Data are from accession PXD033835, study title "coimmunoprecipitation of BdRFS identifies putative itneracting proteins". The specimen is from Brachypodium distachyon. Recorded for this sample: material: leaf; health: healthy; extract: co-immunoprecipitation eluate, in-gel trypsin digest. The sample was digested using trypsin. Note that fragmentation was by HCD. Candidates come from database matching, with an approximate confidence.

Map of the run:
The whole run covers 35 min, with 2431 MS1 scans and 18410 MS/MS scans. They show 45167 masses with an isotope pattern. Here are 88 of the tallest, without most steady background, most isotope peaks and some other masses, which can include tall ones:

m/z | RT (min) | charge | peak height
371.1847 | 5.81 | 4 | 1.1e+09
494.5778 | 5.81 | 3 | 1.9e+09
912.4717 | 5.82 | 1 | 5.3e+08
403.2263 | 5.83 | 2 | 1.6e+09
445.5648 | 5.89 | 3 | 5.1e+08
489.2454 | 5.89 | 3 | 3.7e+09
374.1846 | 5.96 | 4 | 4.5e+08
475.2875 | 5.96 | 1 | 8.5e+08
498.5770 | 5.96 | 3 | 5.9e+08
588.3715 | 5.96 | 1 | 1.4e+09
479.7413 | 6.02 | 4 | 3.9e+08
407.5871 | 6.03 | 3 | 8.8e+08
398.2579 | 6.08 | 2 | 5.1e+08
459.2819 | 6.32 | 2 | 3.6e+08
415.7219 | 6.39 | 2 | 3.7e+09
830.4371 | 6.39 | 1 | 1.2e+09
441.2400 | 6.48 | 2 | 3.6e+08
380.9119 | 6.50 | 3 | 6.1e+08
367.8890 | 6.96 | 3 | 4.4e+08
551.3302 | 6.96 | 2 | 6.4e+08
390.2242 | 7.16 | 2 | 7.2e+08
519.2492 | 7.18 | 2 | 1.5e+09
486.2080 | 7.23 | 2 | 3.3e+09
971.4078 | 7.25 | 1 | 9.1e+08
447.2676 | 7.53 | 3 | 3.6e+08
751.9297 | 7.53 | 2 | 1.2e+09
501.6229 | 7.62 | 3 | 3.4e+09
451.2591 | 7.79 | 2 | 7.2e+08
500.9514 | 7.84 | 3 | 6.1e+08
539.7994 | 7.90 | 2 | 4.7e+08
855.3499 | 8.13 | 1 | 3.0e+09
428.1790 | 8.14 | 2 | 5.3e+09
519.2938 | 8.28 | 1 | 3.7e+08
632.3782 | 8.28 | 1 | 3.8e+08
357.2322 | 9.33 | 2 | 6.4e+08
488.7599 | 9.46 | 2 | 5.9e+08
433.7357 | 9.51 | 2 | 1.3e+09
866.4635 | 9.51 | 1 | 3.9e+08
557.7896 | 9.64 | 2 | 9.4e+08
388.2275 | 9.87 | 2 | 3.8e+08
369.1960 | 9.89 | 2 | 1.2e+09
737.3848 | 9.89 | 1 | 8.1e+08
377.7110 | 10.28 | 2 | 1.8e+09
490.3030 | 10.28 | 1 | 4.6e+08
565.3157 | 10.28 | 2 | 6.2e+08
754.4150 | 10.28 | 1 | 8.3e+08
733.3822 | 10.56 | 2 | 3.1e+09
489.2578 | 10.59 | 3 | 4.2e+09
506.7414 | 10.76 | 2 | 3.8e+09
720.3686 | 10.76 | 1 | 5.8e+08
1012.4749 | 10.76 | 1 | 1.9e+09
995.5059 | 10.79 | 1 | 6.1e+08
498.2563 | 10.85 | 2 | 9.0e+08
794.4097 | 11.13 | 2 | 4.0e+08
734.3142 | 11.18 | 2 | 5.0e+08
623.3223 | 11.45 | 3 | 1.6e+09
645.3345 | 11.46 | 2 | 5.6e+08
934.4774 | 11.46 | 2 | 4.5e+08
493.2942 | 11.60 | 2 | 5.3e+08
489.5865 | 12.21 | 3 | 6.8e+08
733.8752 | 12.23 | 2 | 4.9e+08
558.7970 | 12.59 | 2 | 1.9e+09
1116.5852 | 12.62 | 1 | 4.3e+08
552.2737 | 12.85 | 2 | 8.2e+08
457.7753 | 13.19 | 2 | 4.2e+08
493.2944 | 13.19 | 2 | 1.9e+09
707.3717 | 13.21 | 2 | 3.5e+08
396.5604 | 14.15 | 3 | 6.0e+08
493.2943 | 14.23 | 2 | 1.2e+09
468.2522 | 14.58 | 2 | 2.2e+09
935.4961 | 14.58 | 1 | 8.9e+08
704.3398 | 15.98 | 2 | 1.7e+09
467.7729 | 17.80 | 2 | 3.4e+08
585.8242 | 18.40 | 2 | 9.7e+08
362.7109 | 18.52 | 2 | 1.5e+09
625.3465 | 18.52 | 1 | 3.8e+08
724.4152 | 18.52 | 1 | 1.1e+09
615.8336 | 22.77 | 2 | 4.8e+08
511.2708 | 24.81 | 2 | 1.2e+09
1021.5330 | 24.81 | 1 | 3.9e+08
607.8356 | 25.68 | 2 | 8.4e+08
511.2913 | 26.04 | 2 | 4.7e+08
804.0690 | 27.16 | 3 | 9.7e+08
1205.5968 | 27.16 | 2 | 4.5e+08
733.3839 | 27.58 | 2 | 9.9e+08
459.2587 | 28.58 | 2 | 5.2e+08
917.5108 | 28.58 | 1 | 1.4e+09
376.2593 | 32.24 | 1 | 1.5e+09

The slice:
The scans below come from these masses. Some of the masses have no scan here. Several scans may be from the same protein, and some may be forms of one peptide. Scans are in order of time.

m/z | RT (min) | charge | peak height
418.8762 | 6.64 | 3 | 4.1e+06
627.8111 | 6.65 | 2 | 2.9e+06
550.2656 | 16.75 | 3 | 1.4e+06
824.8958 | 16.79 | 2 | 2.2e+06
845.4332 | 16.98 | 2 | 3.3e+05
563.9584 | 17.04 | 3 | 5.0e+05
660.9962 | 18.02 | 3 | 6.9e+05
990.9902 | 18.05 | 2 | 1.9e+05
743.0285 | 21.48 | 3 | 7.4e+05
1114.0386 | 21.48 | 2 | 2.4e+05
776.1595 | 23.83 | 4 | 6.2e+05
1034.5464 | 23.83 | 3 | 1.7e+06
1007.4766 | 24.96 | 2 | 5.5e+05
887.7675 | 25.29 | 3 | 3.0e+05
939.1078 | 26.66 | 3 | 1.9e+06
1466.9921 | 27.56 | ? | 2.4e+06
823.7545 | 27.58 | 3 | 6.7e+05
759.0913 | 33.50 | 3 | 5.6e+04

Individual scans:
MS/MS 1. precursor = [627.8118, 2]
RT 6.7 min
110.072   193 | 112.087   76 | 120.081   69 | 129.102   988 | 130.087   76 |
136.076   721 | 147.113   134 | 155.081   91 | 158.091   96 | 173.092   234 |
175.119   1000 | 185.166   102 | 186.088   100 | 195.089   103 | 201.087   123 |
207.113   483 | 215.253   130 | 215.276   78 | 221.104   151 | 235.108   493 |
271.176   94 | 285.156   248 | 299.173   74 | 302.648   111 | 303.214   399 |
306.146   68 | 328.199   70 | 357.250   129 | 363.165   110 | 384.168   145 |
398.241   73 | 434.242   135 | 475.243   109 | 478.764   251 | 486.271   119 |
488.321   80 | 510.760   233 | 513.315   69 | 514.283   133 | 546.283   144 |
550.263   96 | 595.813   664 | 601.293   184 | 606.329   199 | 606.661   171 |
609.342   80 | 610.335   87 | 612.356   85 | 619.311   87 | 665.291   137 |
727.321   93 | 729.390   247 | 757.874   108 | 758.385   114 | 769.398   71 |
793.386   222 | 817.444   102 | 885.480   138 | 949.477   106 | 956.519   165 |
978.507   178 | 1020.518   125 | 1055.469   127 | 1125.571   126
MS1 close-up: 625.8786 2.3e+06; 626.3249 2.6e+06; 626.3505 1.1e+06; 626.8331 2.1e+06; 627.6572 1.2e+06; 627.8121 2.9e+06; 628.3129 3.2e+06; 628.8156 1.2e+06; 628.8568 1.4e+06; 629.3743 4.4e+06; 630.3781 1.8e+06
Assigned peaks:
175.119	y1+ +R
550.263	y4+ +M(+15.99)LD
665.291	y5+ +D
793.386	y6+ +K
949.477	y8+ +GV
475.243	y8++
1020.518	y9+ +A
510.760	y9++
546.283	y10++ +A
235.108	b2+ +YA
306.146	b3+ +A
363.165	b4+ +G
158.091	y1-NH3+
486.271	y4-CH4SO+
601.293	y5-CH4SO+
729.390	y6-CH4SO+
885.480	y8-CH4SO+
956.519	y9-CH4SO+
478.764	y9-CH4SO++
514.283	y10-CH4SO++
207.113	a2+
595.813	parent-CH4SO++
299.173	int(AAGV)
112.087	imm. R-NH3
136.076	imm. Y
Top candidate: YAAGVKDM(+15.99)LDR
ID confidence: 99%
Protein: Formate dehydrogenase, mitochondrial (LOC100830190, I1GYL4)

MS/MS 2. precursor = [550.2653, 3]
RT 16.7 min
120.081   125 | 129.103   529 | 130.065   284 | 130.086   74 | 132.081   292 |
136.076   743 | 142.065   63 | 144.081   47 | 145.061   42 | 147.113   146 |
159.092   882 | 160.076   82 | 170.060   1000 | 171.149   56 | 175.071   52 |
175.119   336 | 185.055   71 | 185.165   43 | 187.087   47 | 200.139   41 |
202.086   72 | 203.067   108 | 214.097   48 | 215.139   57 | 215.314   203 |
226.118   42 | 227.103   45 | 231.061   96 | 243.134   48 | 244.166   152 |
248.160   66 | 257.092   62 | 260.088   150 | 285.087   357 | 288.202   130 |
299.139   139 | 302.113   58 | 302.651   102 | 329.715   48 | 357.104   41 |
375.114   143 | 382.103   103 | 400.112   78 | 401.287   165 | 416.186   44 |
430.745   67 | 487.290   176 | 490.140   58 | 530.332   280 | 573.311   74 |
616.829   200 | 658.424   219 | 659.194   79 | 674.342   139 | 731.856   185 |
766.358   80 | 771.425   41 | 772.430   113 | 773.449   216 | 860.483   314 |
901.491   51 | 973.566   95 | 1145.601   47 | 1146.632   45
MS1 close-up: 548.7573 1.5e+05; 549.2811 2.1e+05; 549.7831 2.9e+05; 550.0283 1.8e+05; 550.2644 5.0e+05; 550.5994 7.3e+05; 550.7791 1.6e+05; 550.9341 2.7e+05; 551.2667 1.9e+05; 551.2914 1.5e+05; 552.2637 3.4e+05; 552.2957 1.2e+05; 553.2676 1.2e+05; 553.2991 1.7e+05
Assigned peaks:
175.119	y1+ +R
288.202	y2+ +I
401.287	y3+ +I
530.332	y4+ +E
658.424	y5+ +K
329.715	y5++
773.449	y6+ +D
860.483	y7+ +S
430.745	y7++
973.566	y8+ +L
487.290	y8++
573.311	y10++ +GD
616.829	y11++ +S
674.342	y12++ +D
731.856	y13++ +D
302.113	b2+ +WD
260.088	int(DSG)
375.114	int(DDSG)
159.092	imm. W
Top candidate: WDDSGDLSDKEIIR
ID confidence: 99%
Protein: PDZ domain-containing protein (LOC100821847, I1H3B2)

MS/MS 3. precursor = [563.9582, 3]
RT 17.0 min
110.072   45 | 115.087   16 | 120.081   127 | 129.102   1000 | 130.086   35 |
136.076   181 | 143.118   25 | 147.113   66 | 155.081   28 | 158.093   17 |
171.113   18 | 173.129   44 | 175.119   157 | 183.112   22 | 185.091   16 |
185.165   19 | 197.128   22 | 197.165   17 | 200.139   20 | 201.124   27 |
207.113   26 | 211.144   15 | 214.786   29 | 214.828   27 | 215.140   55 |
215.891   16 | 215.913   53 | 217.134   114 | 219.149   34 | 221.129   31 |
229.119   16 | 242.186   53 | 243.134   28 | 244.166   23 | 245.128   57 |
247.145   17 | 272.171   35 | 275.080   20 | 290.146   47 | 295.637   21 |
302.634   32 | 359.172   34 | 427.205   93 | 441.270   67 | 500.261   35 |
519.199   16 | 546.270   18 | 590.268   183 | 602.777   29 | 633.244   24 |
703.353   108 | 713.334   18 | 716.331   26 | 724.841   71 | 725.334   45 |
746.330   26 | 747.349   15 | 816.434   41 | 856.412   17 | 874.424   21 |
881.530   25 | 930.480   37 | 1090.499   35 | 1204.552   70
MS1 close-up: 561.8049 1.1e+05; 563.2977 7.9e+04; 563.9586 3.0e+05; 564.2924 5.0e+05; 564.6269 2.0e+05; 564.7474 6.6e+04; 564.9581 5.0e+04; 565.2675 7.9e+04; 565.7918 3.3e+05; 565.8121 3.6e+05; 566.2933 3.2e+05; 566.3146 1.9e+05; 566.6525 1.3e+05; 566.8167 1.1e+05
Assigned peaks:
175.119	y1+ +R
290.146	y2+ +D
427.205	y3+ +H
590.268	y4+ +Y
295.637	y4++
703.353	y5+ +L
816.434	y6+ +L
930.480	y7+ +N
1204.552	y9+ +NC(+57.02)
602.777	y9++
724.841	y11++ +PF
242.186	b2+ +LK
874.424	b7+
158.093	y1-NH3+
716.331	y11-NH3++
856.412	b7-H2O+
359.172	int(PFN)
519.199	int(PFNC(+57.02))
633.244	int(PFNC(+57.02)N)
746.330	int(PFNC(+57.02)NL)
110.072	imm. H
120.081	imm. F
136.076	imm. Y
Top candidate: LKPFNC(+57.02)NLLYHDR
ID confidence: 99%
Protein: Formate dehydrogenase, mitochondrial (LOC100830190, I1GYL4)

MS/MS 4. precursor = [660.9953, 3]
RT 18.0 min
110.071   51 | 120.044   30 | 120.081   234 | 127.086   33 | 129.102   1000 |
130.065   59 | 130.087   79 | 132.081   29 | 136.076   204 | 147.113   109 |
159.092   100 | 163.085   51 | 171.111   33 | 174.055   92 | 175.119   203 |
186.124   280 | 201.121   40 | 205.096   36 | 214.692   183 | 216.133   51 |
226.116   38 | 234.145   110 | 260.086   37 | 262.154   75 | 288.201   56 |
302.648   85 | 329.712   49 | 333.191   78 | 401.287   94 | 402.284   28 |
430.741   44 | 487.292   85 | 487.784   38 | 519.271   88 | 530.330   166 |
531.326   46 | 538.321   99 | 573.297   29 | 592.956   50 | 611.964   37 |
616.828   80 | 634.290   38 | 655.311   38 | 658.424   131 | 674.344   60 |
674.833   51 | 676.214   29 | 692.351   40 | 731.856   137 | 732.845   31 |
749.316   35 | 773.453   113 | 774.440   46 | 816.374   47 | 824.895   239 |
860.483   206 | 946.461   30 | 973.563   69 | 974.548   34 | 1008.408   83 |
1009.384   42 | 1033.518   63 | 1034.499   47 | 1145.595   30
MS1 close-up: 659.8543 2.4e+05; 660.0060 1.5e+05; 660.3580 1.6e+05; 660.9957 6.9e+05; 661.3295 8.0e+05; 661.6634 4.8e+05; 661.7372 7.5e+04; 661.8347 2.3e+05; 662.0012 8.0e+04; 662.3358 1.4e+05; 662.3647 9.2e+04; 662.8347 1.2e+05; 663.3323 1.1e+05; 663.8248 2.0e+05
Compared with scan 2, this peptide measures about 332.19 Da heavier. Recurring here: that scan's y6+, y7+, y7++, y8+, y8++, y11++, y12++ and y13++. Shifted by that mass: that scan's b2+ to 634.290 (b5+ here).
Assigned peaks:
175.119	y1+ +R
288.201	y2+ +I
401.287	y3+ +I
530.330	y4+ +E
658.424	y5+ +K
329.712	y5++
773.453	y6+ +D
860.483	y7+ +S
430.741	y7++
973.563	y8+ +L
487.292	y8++
1145.595	y10+ +GD
616.828	y11++ +S
674.344	y12++ +D
731.856	y13++ +D
824.895	y14++ +W
205.096	b2+ +FG
333.191	b3+ +K
519.271	b4+ +W
634.290	b5+ +D
749.316	b6+ +D
1008.408	b9+ +SGD
816.374	y14-NH3++
655.311	parent-NH3+++
186.124	int(GK)
201.121	int(LS)
260.086	int(DSG)
120.081	imm. F
159.092	imm. W
Top candidate: FGKWDDSGDLSDKEIIR
ID confidence: 99%
Protein: PDZ domain-containing protein (LOC100821847, I1H3B2)

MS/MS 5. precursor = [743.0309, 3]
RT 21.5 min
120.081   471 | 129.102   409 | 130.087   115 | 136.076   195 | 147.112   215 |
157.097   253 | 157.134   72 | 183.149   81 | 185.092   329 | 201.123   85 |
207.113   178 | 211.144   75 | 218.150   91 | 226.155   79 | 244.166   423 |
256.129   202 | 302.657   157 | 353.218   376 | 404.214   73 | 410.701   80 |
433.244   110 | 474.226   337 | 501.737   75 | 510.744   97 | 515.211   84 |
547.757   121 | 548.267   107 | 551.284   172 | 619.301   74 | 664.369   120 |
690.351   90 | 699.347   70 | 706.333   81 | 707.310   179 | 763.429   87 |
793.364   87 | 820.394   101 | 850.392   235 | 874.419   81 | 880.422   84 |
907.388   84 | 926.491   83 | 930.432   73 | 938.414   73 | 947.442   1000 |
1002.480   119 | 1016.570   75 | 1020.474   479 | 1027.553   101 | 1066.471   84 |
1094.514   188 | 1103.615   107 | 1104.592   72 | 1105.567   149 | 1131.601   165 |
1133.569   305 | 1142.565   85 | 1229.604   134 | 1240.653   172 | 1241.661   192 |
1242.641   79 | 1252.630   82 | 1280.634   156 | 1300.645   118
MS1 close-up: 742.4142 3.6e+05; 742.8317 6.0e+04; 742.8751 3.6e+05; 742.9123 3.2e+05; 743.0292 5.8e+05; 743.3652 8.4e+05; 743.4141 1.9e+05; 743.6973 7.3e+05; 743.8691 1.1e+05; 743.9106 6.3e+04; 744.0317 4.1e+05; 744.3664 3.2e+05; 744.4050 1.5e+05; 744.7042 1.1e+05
Assigned peaks:
147.112	y1+ +K
433.244	y4+ +QTG
548.267	y5+ +D
619.301	y6+ +A
706.333	y7+ +S
793.364	y8+ +S
850.392	y9+ +G
947.442	y10+ +P
474.226	y10++
1094.514	y11+ +F
547.757	y11++
707.310	b7+
820.394	b8+ +I
410.701	b8++
1020.474	b10+ +EA
510.744	b10++
1133.569	b11+ +I
1280.634	b12+ +F
129.102	y1-H2O+
130.087	y1-NH3+
930.432	y10-NH3+
1002.480	b10-H2O+
501.737	b10-H2O++
1105.567	a11+
1252.630	a12+
515.211	int(PGSSAD)
120.081	imm. F
136.076	imm. Y
Top candidate: GRDGGTYIEAIFPGSSADQTGK
ID confidence: 99%
Protein: PDZ domain-containing protein (LOC100821847, I1H3B2)

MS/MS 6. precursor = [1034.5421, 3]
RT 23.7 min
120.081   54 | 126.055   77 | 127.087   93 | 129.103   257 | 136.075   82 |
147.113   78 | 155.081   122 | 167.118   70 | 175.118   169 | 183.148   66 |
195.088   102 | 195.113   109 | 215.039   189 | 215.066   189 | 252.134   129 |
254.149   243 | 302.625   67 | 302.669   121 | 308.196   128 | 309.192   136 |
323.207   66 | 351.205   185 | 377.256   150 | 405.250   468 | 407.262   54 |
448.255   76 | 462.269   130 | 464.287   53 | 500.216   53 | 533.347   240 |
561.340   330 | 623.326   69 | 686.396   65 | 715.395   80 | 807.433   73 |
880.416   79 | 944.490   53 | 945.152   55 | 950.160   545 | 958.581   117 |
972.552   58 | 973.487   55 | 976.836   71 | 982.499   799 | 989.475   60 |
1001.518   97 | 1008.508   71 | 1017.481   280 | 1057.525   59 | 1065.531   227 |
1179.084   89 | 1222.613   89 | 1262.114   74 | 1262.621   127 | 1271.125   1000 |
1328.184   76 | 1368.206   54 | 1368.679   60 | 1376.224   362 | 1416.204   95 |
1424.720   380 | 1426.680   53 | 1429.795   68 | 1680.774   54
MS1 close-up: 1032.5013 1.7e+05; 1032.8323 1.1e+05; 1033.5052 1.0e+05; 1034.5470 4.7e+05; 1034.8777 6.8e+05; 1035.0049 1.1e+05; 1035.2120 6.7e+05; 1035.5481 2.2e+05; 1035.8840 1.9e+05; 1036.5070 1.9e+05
Assigned peaks:
175.118	y1+ +R
958.581	y8+
1429.795	y12+
715.395	y12++
1065.531	y19++
1179.084	y22++ +GGL
1222.613	y23++ +S
1271.125	y24++ +P
1376.224	y26++ +PL
1424.720	y27++ +P
950.160	y27+++
1001.518	y29+++ +GP
254.149	b3+ +VGP
351.205	b4+ +P
448.255	b5+ +P
561.340	b6+ +L
972.552	b11+
807.433	y14-H2O++
1008.508	y18-NH3++
1262.114	y24-H2O++
1262.621	y24-NH3++
1416.204	y27-NH3++
129.103	a2+
323.207	a4+
533.347	a6+
127.087	int(GP-CO)
155.081	int(GP)
167.118	int(PP-CO)
195.113	int(PP)
252.134	int(GPP)
308.196	int(PPL)
405.250	int(PPPL)
120.081	imm. F
Top candidate: VGPPPLPSGGLPGTENSDEARDFALPLKNR
ID confidence: 90%
Protein: Oxygen-evolving enhancer protein 3, chloroplastic (BRADI_1g25430v3, A0A2K2DL07)

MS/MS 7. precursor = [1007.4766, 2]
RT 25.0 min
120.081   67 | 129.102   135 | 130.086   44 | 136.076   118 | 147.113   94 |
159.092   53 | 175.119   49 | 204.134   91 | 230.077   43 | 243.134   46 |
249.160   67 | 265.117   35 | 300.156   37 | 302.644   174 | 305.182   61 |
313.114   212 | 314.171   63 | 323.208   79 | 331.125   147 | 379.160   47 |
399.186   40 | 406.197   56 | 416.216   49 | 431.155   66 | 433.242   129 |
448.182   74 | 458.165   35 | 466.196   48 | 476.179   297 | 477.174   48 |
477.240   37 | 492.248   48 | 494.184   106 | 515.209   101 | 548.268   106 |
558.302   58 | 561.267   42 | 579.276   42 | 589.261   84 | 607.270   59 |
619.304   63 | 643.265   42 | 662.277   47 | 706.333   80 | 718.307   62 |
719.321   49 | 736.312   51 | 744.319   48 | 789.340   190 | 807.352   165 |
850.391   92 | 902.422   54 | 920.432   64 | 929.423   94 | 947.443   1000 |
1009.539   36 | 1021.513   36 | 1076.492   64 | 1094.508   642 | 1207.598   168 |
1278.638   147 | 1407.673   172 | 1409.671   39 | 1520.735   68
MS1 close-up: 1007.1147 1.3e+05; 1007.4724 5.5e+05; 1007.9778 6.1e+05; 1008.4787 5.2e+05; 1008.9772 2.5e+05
Against scan 5, this peptide measures about 213.13 Da lighter. Shared peaks include that scan's y1+, y4+, y5+, y6+, y7+, y9+, y10+ and y11+. Moved by the same mass: that scan's b7+ to 494.184 (b5+ here), b8+ to 607.270 (b6+ here), b10+ to 807.352 (b8+ here), b11+ to 920.432 (b9+ here).
Assigned peaks:
147.113	y1+ +K
204.134	y2+ +G
305.182	y3+ +T
433.242	y4+ +Q
548.268	y5+ +D
619.304	y6+ +A
706.333	y7+ +S
850.391	y9+ +GS
947.443	y10+ +P
1094.508	y11+ +F
1207.598	y12+ +I
1278.638	y13+ +A
1407.673	y14+ +E
230.077	b3+ +DGG
331.125	b4+ +T
494.184	b5+ +Y
607.270	b6+ +I
736.312	b7+ +E
807.352	b8+ +A
920.432	b9+ +I
129.102	y1-H2O+
130.086	y1-NH3+
416.216	y4-NH3+
929.423	y10-H2O+
1076.492	y11-H2O+
313.114	b4-H2O+
476.179	b5-H2O+
589.261	b6-H2O+
718.307	b7-H2O+
789.340	b8-H2O+
902.422	b9-H2O+
466.196	a5+
579.276	a6+
243.134	int(IE)
265.117	int(TY)
314.171	int(IEA)
379.160	int(GGTY)
406.197	int(YIE)
515.209	int(PGSSAD)
120.081	imm. F
136.076	imm. Y
Top candidate: DGGTYIEAIFPGSSADQTGK
ID confidence: 99%
Protein: PDZ domain-containing protein (LOC100821847, I1H3B2)

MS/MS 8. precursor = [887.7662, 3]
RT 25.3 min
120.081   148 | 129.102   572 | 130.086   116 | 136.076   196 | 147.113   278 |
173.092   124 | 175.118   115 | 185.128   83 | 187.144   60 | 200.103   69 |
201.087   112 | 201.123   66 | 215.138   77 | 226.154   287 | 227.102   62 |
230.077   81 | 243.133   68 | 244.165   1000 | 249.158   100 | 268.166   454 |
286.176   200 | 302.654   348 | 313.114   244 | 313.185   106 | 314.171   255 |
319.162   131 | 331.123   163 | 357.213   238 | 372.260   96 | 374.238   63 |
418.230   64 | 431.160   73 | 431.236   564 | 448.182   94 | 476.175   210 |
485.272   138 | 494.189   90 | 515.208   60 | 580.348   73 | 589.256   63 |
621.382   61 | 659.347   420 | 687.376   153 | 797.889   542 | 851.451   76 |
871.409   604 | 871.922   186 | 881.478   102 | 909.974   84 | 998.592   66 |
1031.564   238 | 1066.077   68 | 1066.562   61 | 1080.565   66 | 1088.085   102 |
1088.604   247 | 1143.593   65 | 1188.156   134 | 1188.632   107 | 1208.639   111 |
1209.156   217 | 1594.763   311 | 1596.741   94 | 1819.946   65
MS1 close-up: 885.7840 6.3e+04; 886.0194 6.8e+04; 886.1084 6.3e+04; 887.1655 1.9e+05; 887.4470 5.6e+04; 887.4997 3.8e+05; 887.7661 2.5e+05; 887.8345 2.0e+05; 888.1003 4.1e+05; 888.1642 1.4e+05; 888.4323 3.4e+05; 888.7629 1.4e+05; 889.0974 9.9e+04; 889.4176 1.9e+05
Relative to scan 7, the neutral mass is about 647.34 Da heavier. Recurring here: scan 7's b3+, b4+, b5+ and y1+. Moved by the same mass: scan 7's y4+ to 1080.565 (y10+ here), y10+ to 1594.763 (y16+ here).
Assigned peaks:
147.113	y1+ +K
319.162	y3+ +GD
418.230	y4+ +V
851.451	y8+
1080.565	y10+ +QT
1594.763	y16+
797.889	y16++
871.409	y17++ +F
230.077	b3+ +DGG
331.123	b4+ +T
494.189	b5+ +Y
129.102	y1-H2O+
130.086	y1-NH3+
313.114	b4-H2O+
476.175	b5-H2O+
589.256	b6-H2O+
314.171	int(IEA)
515.208	int(PGSSAD)
120.081	imm. F
136.076	imm. Y
Top candidate: DGGTYIEAIFPGSSADQTGKFTVGDK
ID confidence: 90%
Protein: PDZ domain-containing protein (LOC100821847, I1H3B2)
Probably co-isolated: ATLAQLGYEKLDDITGRTDLLKPK (3+), giving b2+ 173.092, y2+ 244.165, b3+ 286.176, b4+ 357.213, y3+ 372.260, b5+ 485.272

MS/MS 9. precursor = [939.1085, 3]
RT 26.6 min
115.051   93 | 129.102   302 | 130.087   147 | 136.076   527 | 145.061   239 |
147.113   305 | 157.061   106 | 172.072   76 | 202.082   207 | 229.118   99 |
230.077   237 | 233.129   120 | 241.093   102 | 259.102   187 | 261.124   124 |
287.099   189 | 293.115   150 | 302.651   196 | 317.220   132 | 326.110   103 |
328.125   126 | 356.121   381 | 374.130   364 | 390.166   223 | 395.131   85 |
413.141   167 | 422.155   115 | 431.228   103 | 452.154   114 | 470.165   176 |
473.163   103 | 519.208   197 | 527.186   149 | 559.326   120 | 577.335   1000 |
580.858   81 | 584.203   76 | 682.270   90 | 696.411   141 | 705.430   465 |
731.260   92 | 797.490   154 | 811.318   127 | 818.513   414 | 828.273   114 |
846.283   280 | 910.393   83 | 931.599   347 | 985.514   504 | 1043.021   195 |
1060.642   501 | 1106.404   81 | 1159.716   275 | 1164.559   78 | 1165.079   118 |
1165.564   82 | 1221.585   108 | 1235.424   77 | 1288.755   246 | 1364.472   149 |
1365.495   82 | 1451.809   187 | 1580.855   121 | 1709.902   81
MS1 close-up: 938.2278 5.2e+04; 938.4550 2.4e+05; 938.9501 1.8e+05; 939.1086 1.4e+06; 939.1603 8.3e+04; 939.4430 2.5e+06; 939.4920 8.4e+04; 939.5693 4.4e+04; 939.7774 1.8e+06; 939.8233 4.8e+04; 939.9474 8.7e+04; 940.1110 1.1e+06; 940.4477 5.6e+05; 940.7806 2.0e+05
Assigned peaks:
147.113	y1+ +K
317.220	y3+ +GI
577.335	y5+ +PY
705.430	y6+ +K
818.513	y7+ +L
931.599	y8+ +I
1060.642	y9+ +E
1159.716	y10+ +V
1288.755	y11+ +E
1451.809	y12+ +Y
1580.855	y13+ +E
1709.902	y14+ +E
985.514	y16++ +PY
1043.021	y17++ +D
1164.559	y20++ +GGE
1221.585	y22++ +GG
145.061	b2+ +SG
202.082	b3+ +G
259.102	b4+ +G
374.130	b5+ +D
731.260	b10+
846.283	b11+ +D
1106.404	b13+ +PY
129.102	y1-H2O+
130.087	y1-NH3+
241.093	b4-H2O+
356.121	b5-H2O+
413.141	b6-H2O+
470.165	b7-H2O+
527.186	b8-H2O+
584.203	b9-H2O+
828.273	b11-H2O+
115.051	int(GG)
172.072	int(GGG)
229.118	int(EV)
230.077	int(GGD)
233.129	int(PY-CO)
261.124	int(PY)
287.099	int(GGGD)
293.115	int(YE)
390.166	int(PYE)
422.155	int(YEE)
431.228	int(PYGI)
519.208	int(PYEE)
682.270	int(PYEEY)
811.318	int(PYEEYE)
136.076	imm. Y
Top candidate: SGGGDGGGGEDPYEEYEVEILKPYGIK
ID confidence: 99%
Protein: PDZ domain-containing protein (LOC100821847, I1H3B2)

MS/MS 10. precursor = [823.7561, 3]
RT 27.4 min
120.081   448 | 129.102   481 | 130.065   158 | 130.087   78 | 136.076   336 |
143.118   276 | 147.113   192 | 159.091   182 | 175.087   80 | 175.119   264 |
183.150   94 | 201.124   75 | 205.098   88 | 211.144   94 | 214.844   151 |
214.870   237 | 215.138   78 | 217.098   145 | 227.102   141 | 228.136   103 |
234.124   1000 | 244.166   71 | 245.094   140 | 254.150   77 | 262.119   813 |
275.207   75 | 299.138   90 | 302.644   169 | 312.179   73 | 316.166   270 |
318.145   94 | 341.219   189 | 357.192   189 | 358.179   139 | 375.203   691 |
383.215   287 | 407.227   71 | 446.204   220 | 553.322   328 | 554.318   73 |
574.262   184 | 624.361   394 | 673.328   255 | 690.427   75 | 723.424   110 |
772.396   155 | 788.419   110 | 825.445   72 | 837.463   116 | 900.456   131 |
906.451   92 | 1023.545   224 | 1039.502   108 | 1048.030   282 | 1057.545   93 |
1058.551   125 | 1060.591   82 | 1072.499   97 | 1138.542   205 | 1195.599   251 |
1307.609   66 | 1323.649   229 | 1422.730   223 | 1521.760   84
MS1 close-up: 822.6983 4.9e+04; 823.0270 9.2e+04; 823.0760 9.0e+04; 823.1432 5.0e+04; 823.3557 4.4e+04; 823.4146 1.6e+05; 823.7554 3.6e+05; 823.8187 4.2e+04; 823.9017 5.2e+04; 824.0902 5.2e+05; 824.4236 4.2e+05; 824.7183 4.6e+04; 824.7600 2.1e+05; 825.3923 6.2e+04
Assigned peaks:
175.119	y1+ +R
312.179	y2+ +H
383.215	y3+ +A
553.322	y5+ +GI
624.361	y6+ +A
723.424	y7+ +V
837.463	y8+ +N
1023.545	y9+ +W
1195.599	y11+ +GD
1323.649	y12+ +Q
1422.730	y13+ +V
1048.030	y19++
262.119	b2+ +NF
375.203	b3+ +L
1039.502	y19-NH3++
245.094	b2-NH3+
357.192	b3-H2O+
358.179	b3-NH3+
234.124	a2+
183.150	int(LP-CO)
211.144	int(LP)
228.136	int(QV)
318.145	int(PGY)
341.219	int(VAGI)
446.204	int(PGYQ)
574.262	int(PGYQQ)
673.328	int(PGYQQV)
120.081	imm. F
136.076	imm. Y
159.091	imm. W
Top candidate: NFLPGYQQVVQGDWNVAGIAHR
ID confidence: 99%
Protein: Formate dehydrogenase, mitochondrial (LOC100830190, I1GYL4)

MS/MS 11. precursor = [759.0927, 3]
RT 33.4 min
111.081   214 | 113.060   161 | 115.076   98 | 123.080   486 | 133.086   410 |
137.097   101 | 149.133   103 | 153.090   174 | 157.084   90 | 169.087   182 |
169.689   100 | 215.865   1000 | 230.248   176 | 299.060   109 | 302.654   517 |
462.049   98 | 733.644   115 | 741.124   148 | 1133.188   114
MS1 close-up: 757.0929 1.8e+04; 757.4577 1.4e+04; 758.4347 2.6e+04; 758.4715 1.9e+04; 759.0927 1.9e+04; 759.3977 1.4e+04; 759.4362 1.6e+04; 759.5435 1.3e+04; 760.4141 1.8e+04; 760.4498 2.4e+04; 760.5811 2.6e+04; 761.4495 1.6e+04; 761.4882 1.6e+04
Assigned peaks: nothing assigned
Top candidate: unassigned

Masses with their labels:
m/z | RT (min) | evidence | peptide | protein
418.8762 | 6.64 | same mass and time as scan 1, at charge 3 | YAAGVKDM(+15.99)LDR | Formate dehydrogenase, mitochondrial (I1GYL4)
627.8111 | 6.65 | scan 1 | YAAGVKDM(+15.99)LDR | Formate dehydrogenase, mitochondrial (I1GYL4)
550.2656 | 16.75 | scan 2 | WDDSGDLSDKEIIR | PDZ domain-containing protein (I1H3B2)
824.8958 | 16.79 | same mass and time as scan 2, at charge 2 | WDDSGDLSDKEIIR | PDZ domain-containing protein (I1H3B2)
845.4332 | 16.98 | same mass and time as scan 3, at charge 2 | LKPFNC(+57.02)NLLYHDR | Formate dehydrogenase, mitochondrial (I1GYL4)
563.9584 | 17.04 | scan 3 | LKPFNC(+57.02)NLLYHDR | Formate dehydrogenase, mitochondrial (I1GYL4)
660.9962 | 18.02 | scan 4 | FGKWDDSGDLSDKEIIR | PDZ domain-containing protein (I1H3B2)
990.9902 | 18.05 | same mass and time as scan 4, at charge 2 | FGKWDDSGDLSDKEIIR | PDZ domain-containing protein (I1H3B2)
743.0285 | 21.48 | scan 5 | GRDGGTYIEAIFPGSSADQTGK | PDZ domain-containing protein (I1H3B2)
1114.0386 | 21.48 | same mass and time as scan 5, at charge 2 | GRDGGTYIEAIFPGSSADQTGK | PDZ domain-containing protein (I1H3B2)
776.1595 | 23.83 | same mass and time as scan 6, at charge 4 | VGPPPLPSGGLPGTENSDEARDFALPLKNR | Oxygen-evolving enhancer protein 3, chloroplastic (A0A2K2DL07)
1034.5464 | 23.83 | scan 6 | VGPPPLPSGGLPGTENSDEARDFALPLKNR | Oxygen-evolving enhancer protein 3, chloroplastic (A0A2K2DL07)
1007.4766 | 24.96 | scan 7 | DGGTYIEAIFPGSSADQTGK | PDZ domain-containing protein (I1H3B2)
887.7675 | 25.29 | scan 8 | DGGTYIEAIFPGSSADQTGKFTVGDK | PDZ domain-containing protein (I1H3B2)
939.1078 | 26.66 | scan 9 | SGGGDGGGGEDPYEEYEVEILKPYGIK | PDZ domain-containing protein (I1H3B2)
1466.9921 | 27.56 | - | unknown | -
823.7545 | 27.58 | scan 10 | NFLPGYQQVVQGDWNVAGIAHR | Formate dehydrogenase, mitochondrial (I1GYL4)
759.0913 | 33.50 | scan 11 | unknown | -

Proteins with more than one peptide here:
- Scans 1, 3 and 10: 3 peptides of Formate dehydrogenase, mitochondrial (LOC100830190, I1GYL4). These scans cover residues 163-184, 209-221 and 343-353 of its 377 residues.
- Scans 2, 4, 5, 7, 8 and 9: 6 peptides of PDZ domain-containing protein (LOC100821847, I1H3B2). These scans cover residues 73-99, 103-130 and 170-186 of its 334 residues.